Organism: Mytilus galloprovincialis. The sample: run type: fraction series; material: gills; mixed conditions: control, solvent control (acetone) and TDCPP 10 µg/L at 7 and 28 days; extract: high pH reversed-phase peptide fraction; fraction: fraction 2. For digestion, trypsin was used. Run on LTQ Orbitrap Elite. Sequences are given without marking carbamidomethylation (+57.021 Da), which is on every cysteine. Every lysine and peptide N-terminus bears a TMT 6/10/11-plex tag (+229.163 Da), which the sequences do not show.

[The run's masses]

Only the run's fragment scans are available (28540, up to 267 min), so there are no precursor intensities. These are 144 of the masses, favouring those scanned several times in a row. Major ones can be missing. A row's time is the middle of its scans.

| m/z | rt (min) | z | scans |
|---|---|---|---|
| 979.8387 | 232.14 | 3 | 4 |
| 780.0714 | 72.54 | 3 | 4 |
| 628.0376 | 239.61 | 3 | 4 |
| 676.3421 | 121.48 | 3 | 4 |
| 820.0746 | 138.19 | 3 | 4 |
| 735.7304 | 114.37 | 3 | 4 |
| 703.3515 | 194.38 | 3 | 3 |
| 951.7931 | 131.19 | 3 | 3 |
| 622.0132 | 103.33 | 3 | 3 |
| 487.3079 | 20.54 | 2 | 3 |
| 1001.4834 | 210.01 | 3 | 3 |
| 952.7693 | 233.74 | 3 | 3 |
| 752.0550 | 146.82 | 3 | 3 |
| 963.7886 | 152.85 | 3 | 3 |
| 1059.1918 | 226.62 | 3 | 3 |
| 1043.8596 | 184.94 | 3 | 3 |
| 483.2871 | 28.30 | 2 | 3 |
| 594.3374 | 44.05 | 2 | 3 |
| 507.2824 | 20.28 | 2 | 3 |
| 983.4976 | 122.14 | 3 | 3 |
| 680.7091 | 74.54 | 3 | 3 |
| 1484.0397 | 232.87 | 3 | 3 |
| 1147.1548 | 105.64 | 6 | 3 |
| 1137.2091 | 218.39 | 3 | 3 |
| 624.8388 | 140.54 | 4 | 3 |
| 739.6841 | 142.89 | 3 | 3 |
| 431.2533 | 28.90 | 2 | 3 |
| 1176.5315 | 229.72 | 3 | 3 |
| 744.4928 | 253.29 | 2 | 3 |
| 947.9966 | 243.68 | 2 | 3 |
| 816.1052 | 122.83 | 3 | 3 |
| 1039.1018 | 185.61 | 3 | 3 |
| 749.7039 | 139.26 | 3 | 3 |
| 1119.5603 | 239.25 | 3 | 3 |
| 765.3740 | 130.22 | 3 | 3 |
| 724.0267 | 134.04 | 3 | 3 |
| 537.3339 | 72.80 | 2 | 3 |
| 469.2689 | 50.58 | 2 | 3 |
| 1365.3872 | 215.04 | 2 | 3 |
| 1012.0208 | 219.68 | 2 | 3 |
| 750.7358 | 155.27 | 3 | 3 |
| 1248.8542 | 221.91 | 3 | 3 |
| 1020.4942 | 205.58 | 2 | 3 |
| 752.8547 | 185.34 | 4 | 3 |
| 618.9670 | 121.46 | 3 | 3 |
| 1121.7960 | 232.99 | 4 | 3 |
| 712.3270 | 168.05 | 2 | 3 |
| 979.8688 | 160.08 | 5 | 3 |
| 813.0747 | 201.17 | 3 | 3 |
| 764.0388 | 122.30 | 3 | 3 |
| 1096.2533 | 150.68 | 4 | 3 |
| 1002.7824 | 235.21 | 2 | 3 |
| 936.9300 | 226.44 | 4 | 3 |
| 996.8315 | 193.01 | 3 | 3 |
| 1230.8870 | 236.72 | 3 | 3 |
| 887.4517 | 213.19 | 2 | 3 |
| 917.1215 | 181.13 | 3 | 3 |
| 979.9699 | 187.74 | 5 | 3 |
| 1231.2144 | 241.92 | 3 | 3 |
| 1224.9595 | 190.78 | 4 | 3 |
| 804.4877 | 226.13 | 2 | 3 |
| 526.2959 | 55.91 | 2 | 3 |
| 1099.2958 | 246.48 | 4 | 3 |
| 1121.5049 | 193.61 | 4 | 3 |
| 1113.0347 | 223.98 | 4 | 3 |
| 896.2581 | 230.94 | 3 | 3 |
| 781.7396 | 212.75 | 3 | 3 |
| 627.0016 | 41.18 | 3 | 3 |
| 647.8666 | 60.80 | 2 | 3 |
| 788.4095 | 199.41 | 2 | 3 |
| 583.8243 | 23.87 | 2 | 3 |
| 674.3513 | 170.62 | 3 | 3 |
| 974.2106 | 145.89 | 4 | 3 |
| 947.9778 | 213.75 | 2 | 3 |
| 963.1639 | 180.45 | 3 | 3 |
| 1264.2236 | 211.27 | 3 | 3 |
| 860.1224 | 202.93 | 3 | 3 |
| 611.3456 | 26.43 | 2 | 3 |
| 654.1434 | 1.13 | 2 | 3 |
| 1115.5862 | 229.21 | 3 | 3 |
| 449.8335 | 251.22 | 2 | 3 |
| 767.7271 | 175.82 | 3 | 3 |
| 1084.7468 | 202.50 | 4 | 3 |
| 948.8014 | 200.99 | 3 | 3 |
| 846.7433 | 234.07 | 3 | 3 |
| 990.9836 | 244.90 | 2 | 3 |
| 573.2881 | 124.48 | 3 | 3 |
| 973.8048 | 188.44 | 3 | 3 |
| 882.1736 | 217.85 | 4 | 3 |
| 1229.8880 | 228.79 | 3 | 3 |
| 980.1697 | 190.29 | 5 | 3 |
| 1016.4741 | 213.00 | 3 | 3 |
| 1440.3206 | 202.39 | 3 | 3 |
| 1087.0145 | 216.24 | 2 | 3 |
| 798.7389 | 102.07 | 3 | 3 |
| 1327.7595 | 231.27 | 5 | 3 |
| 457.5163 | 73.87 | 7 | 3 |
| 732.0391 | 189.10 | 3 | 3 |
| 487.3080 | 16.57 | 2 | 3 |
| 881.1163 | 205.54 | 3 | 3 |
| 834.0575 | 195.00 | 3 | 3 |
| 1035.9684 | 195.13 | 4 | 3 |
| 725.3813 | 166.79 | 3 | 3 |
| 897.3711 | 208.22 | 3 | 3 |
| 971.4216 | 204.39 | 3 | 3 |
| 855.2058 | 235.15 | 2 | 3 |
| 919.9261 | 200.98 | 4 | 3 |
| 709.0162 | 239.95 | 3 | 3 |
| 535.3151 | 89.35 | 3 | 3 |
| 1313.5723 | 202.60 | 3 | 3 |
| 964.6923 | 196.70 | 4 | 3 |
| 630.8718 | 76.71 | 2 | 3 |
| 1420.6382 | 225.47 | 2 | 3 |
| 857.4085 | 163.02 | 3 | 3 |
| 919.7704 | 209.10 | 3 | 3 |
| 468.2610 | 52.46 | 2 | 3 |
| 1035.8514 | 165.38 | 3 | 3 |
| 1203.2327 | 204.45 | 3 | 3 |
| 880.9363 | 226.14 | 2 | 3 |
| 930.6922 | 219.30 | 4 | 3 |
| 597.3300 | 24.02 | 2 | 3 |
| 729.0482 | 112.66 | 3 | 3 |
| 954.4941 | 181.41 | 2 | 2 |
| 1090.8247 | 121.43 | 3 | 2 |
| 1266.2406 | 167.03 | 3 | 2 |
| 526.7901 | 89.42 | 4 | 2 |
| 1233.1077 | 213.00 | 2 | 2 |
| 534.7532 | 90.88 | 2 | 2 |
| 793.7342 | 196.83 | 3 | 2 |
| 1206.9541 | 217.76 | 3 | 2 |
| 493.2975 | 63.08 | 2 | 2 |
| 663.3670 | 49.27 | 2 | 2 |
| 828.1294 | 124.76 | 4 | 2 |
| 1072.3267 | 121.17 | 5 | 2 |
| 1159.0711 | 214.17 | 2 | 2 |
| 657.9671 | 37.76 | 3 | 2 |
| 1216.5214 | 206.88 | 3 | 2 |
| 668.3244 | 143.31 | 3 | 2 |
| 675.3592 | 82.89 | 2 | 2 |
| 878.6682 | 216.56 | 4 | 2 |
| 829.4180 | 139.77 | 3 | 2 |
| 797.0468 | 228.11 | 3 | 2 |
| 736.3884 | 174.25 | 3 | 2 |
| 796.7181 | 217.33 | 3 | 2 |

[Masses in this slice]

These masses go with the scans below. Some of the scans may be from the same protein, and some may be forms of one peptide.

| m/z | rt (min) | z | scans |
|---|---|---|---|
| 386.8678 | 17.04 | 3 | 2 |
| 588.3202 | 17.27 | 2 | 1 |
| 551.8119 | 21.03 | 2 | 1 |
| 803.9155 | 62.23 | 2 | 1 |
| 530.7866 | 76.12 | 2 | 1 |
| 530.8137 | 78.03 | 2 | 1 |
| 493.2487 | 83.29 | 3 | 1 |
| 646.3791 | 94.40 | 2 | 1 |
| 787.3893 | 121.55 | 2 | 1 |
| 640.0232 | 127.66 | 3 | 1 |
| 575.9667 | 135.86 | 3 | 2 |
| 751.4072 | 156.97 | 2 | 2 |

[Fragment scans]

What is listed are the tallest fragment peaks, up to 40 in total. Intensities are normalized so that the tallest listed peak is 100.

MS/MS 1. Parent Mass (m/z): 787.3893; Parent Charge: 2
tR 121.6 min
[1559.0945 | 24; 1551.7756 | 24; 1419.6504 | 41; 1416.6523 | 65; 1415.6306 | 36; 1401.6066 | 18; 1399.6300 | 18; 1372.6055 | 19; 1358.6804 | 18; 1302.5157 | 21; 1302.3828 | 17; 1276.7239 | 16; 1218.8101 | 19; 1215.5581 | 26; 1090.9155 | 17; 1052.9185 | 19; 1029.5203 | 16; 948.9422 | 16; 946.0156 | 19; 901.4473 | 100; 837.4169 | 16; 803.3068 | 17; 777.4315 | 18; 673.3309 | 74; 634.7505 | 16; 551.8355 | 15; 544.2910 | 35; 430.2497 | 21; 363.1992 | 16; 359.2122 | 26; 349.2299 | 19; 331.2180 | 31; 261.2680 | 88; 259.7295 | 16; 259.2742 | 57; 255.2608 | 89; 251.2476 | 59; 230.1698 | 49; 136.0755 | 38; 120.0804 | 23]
Putative IDs:
* EANIEDFYTSR: 0.99
From: a variant or close relative of alpha-L-fucosidase (MGAL_10B077546, A0A8B6C5K4)
Marked peaks:
  901.4473 b6+
  673.3309 y5+
  230.1698 intact tag
  136.0755 immonium Y
  544.2910 b3+
  331.2180 a1+
  1215.5581 y10+
  359.2122 b1+
  120.0804 immonium F
  430.2497 b2+
  363.1992 y3+

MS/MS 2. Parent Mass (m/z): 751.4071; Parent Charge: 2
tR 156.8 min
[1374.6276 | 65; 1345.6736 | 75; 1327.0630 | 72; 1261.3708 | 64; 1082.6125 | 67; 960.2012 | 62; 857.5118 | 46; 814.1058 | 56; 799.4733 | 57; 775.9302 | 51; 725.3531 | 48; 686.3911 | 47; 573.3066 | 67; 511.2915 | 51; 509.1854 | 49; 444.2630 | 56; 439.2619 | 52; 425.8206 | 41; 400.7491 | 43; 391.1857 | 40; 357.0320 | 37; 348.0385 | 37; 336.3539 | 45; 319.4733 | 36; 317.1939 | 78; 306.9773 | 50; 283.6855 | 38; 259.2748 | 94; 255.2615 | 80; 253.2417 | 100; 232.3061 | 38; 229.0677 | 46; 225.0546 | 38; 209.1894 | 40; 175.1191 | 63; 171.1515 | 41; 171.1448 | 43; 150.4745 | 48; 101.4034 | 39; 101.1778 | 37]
Putative IDs:
* VDELLAEADAAR: 0.99
From: Laminin, gamma 1 (MGAL_10B079776, A0A8B6GPC6)
Marked peaks:
  317.1939 y3+
  573.3066 b3+
  175.1191 y1+
  799.4733 b5+
  444.2630 b2+
  686.3911 b4+

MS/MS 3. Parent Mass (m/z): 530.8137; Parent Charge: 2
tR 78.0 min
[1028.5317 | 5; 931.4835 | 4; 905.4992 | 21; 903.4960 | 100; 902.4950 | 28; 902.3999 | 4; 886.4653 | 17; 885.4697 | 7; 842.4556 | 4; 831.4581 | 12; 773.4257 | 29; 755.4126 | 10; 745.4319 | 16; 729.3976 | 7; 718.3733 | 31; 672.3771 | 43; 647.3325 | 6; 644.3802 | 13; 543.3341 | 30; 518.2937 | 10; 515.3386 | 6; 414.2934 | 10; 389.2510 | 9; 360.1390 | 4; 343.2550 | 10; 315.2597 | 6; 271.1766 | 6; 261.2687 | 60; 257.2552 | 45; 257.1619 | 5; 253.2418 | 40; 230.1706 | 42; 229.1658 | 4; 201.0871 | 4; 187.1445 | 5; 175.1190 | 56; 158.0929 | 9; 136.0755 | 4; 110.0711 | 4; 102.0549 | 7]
Putative IDs:
* LAEETLR: 0.99
From: Laminin, gamma 1 (MGAL_10B079776, A0A8B6GPC6)
Marked peaks:
  175.1190 y1+
  672.3771 b4+
  230.1706 intact tag
  718.3733 y6+
  543.3341 b3+
  773.4257 b5+
  745.4319 a5+
  644.3802 a4+
  518.2937 y4+
  343.2550 b1+
  414.2934 b2+
  755.4126 b5-H2O+
  389.2510 y3+
  158.0929 y1-NH3+
  102.0549 immonium E
  271.1766 y2-NH3+
  315.2597 a1+
  515.3386 a3+
  647.3325 y5+
  360.1390 internal EET

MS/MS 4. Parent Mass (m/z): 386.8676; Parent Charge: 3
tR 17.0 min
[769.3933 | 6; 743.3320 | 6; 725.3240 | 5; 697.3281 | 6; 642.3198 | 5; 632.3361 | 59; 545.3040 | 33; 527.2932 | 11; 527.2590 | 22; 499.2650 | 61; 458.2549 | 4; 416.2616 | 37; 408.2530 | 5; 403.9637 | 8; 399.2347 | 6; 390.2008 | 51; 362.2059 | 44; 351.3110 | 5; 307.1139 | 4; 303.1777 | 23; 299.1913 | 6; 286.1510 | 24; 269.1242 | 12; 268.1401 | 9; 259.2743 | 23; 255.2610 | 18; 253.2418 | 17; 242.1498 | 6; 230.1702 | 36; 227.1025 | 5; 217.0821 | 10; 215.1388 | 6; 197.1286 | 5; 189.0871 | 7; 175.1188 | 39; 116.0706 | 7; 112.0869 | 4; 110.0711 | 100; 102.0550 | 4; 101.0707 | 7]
Putative IDs:
* CHSEIQR: 0.99
From: F-box protein 36 (MGAL_10B004627, A0A8B6GJP2)
Marked peaks:
  110.0711 immonium H
  499.2650 a2+
  632.3361 y5+
  390.2008 b1+
  362.2059 a1+
  175.1188 y1+
  416.2616 y3+
  230.1702 intact tag
  545.3040 y4+
  286.1510 y2-NH3+
  303.1777 y2+
  527.2590 b2+
  527.2932 y4-H2O+
  217.0821 internal SE
  189.0871 internal SE-CO
  101.0707 immonium Q
  242.1498 internal IQ
  769.3933 y6+
  399.2347 y3-NH3+
  743.3320 b4+
  725.3240 b4-H2O+
  102.0550 immonium E
  112.0869 immonium R-NH3

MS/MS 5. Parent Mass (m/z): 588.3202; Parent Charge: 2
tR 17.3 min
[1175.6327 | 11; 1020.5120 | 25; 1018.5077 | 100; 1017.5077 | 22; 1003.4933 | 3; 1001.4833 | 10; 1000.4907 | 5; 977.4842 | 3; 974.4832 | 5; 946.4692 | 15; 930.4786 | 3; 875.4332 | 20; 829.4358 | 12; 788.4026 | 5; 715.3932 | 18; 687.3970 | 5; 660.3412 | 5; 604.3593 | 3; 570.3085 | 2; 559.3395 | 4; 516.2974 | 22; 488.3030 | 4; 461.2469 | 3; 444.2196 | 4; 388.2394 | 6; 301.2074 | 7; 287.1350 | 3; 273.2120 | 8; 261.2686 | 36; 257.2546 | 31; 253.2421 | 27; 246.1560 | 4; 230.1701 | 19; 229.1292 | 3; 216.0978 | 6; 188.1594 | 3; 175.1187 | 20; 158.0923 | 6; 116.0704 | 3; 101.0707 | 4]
Putative IDs:
* ASQAQNTAR: 0.99
From: Laminin, gamma 1 (MGAL_10B079776, A0A8B6GPC6)
Marked peaks:
  516.2974 b3+
  875.4332 y8+
  175.1187 y1+
  230.1701 intact tag
  715.3932 b5+
  829.4358 b6+
  1175.6327 precursor+
  273.2120 a1+
  301.2074 b1+
  388.2394 b2+
  158.0923 y1-NH3+
  660.3412 y6+
  687.3970 a5+
  788.4026 y7+
  246.1560 y2+
  488.3030 a3+
  101.0707 immonium Q
  444.2196 y4-NH3+
  930.4786 b7+
  229.1292 y2-NH3+
  287.1350 internal SQA
  461.2469 y4+
  570.3085 b4-NH3+

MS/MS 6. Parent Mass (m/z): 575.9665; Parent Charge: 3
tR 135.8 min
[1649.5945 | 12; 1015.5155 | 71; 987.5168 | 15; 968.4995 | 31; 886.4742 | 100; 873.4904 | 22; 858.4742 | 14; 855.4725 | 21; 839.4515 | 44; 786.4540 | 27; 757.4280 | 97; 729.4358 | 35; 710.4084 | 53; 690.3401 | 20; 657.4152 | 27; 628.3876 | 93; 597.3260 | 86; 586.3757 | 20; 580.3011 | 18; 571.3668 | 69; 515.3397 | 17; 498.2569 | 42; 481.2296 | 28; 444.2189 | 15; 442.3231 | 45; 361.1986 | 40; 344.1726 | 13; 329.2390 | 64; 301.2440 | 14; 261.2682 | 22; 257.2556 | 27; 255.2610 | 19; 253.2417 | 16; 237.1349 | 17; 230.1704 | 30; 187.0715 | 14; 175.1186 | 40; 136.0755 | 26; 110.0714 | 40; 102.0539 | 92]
Putative IDs:
* ALTAAESYIDTEGR: 0.99
From: Laminin, gamma 1 (MGAL_10B079776, A0A8B6GPC6)
Marked peaks:
  102.0539 immonium E
  175.1186 y1+
  230.1704 intact tag
  786.4540 b6+
  657.4152 b5+
  136.0755 immonium Y
  873.4904 b7+
  855.4725 b7-H2O+
  586.3757 b4+
  690.3401 y6+
  515.3397 b3+
  444.2189 y4-H2O+

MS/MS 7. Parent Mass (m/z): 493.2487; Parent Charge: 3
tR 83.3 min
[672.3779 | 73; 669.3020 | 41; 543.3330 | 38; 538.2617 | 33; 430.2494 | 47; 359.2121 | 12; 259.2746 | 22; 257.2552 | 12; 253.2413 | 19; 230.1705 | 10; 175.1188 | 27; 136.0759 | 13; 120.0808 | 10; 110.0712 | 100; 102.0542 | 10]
Putative IDs:
* EALEHMYAER: 0.99
From: Adenosine deaminase (MGAL_10B079906, A0A8B6FHJ8)
Marked peaks:
  110.0712 immonium H
  672.3779 b4+
  430.2494 b2+
  669.3020 y5+
  543.3330 b3+
  538.2617 y4+
  175.1188 y1+
  136.0759 immonium Y
  359.2121 b1+
  230.1705 intact tag
  102.0542 immonium E

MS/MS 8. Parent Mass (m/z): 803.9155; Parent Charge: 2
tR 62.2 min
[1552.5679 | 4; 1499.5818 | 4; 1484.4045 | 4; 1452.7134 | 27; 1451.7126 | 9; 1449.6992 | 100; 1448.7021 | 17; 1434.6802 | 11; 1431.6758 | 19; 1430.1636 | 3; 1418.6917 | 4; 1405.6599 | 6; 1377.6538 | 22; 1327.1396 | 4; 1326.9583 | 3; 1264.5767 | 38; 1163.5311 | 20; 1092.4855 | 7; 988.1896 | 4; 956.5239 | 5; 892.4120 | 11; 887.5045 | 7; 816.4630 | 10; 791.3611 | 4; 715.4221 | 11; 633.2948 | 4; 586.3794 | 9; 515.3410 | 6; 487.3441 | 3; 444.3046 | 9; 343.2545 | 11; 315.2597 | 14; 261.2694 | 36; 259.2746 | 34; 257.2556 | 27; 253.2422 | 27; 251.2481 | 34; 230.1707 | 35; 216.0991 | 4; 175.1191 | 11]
Putative IDs:
* LTAAETASQNSER: 0.99
From: Laminin, gamma 1 (MGAL_10B079776, A0A8B6GPC6)
Marked peaks:
  1264.5767 y12+
  230.1707 intact tag
  1163.5311 y11+
  315.2597 a1+
  175.1191 y1+
  892.4120 y8+
  343.2545 b1+
  715.4221 b5+
  816.4630 b6+
  586.3794 b4+
  444.3046 b2+
  887.5045 b7+
  1092.4855 y10+
  515.3410 b3+
  956.5239 b8-H2O+
  633.2948 y5+
  791.3611 y7+
  487.3441 a3+

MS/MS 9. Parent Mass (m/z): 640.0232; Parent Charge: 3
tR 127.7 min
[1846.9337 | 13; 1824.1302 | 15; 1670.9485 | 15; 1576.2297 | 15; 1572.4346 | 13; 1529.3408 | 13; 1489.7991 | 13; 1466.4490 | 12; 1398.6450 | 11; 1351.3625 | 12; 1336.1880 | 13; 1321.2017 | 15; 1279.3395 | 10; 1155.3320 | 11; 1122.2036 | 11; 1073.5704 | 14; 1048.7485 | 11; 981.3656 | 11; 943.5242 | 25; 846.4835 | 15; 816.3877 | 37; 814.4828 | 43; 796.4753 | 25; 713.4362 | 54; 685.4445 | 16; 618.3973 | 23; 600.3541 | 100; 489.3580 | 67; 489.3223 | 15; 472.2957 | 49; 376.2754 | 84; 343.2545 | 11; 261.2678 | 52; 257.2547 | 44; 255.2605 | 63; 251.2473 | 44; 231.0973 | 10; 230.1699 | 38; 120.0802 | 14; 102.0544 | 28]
Putative IDs:
* IEQLTEENNELK: 0.99
From: c-Myc-binding protein (MGAL_10B092677, A0A8B6GPL4)
Marked peaks:
  600.3541 b3+
  376.2754 y1+
  489.3580 y2+
  713.4362 b4+
  472.2957 b2+
  814.4828 b5+
  230.1699 intact tag
  102.0544 immonium E
  796.4753 b5-H2O+
  943.5242 b6+
  618.3973 y3+
  685.4445 a4+
  846.4835 y5+
  343.2545 b1+
  231.0973 internal TE

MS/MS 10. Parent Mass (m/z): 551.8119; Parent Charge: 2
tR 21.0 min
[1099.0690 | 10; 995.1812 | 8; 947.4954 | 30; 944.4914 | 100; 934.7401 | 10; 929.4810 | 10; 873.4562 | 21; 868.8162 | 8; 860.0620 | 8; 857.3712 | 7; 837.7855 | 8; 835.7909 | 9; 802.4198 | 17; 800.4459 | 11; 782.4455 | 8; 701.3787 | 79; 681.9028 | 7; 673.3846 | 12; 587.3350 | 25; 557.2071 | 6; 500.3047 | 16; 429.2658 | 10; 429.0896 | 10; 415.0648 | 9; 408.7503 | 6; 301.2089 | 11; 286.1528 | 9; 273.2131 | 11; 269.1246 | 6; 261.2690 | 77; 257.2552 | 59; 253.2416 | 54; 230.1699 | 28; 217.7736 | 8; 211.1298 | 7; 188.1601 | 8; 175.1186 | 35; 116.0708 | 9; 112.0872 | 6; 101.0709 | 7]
Putative IDs:
* AQASNVQR: 0.99
From: Cystatin domain-containing protein (MGAL_10B014827, A0A8B6GXU9)
Marked peaks:
  701.3787 b5+
  175.1186 y1+
  230.1699 intact tag
  587.3350 b4+
  802.4198 y7+
  500.3047 b3+
  673.3846 a5+
  301.2089 b1+
  273.2131 a1+
  800.4459 b6+
  429.2658 b2+
  286.1528 y2-NH3+
  101.0709 immonium Q
  112.0872 immonium R-NH3

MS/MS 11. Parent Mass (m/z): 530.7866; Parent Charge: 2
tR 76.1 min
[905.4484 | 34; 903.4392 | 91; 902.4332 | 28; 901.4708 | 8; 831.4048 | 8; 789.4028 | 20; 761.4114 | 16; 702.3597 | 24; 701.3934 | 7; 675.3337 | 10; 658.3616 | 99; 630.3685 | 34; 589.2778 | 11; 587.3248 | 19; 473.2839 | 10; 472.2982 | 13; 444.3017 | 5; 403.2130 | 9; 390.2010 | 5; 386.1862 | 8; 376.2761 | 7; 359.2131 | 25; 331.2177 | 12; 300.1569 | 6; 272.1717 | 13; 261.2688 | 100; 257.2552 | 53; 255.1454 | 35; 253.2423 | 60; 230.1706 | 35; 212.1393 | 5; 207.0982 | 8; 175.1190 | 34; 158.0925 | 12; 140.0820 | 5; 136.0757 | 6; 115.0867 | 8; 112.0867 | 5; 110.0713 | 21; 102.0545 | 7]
Putative IDs:
* EIGEMPR: 0.70
* anything else: 0.30
From: Disease resistance R13L4/SHOC-2-like LRR domain-containing protein (MGAL_10B073319, A0A8B6FMJ2), if the peptide is right
Marked peaks:
  658.3616 b4+
  230.1706 intact tag
  255.1454 y2-NH3+
  630.3685 a4+
  175.1190 y1+
  359.2131 b1+
  702.3597 y6+
  789.4028 b5+
  761.4114 a5+
  272.1717 y2+
  472.2982 b2+
  158.0925 y1-NH3+
  331.2177 a1+
  589.2778 y5+
  403.2130 y3+
  386.1862 y3-NH3+
  102.0545 immonium E
  300.1569 internal IGE
  112.0867 immonium R-NH3
  444.3017 a2+

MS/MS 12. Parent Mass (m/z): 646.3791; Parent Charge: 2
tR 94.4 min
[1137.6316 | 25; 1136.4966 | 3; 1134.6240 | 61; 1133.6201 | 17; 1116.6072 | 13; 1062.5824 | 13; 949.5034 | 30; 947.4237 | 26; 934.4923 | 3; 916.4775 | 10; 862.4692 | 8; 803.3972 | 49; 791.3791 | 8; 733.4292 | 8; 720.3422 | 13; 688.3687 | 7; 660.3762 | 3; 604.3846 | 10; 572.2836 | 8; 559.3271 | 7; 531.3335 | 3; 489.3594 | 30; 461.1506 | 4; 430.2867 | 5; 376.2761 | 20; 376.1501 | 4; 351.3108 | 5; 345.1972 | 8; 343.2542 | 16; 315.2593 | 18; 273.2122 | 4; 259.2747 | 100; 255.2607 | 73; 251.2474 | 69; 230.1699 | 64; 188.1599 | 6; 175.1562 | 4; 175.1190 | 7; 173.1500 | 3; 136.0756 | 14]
Putative IDs:
* ISEEDIK: 0.90
* LSEEDLK: 0.05
Leucine and isoleucine cannot be told apart here.
From: Uncharacterized protein (MGAL_10B042003, A0A8B6BYF3)
Marked peaks for the leading candidate:
  230.1699 intact tag
  803.3972 b5+
  949.5034 y6+
  489.3594 y2+
  376.2761 y1+
  315.2593 a1+
  343.2542 b1+
  604.3846 y3+
  916.4775 b6+
  733.4292 y4+
  862.4692 y5+
  559.3271 b3+
  688.3687 b4+
  430.2867 b2+
  461.1506 internal SEED
  660.3762 a4+
  531.3335 a3+

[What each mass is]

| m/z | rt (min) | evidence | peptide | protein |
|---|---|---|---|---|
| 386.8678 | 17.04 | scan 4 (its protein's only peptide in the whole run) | CHSEIQR | F-box protein 36 (A0A8B6GJP2) (rests on one peptide) |
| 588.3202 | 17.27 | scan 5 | ASQAQNTAR | Laminin, gamma 1 (A0A8B6GPC6) |
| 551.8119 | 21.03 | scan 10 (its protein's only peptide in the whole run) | AQASNVQR | Cystatin domain-containing protein (A0A8B6GXU9) (rests on one peptide) |
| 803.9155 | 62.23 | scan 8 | LTAAETASQNSER | Laminin, gamma 1 (A0A8B6GPC6) |
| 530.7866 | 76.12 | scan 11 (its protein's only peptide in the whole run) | EIGEMPR (uncertain) | Disease resistance R13L4/SHOC-2-like LRR domain-containing protein (A0A8B6FMJ2), if the peptide is right (rests on one peptide) |
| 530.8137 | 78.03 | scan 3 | LAEETLR | Laminin, gamma 1 (A0A8B6GPC6) |
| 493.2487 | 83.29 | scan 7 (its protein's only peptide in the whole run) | EALEHMYAER | Adenosine deaminase (A0A8B6FHJ8) (rests on one peptide) |
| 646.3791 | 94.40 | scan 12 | ISEEDIK | Uncharacterized protein (A0A8B6BYF3) |
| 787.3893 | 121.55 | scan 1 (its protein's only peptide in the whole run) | EANIEDFYTSR | a variant or close relative of alpha-L-fucosidase (A0A8B6C5K4) (rests on one peptide) |
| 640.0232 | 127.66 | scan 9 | IEQLTEENNELK | c-Myc-binding protein (A0A8B6GPL4) |
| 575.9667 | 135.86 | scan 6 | ALTAAESYIDTEGR | Laminin, gamma 1 (A0A8B6GPC6) |
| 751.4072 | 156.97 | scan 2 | VDELLAEADAAR | Laminin, gamma 1 (A0A8B6GPC6) |

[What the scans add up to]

- Scans 2, 3, 5, 6 and 8: 5 peptides of Laminin, gamma 1 (MGAL_10B079776, A0A8B6GPC6). These scans cover residues 1145-1157, 1172-1185, 1243-1249, 1366-1377 and 1527-1535 of its 1643 residues.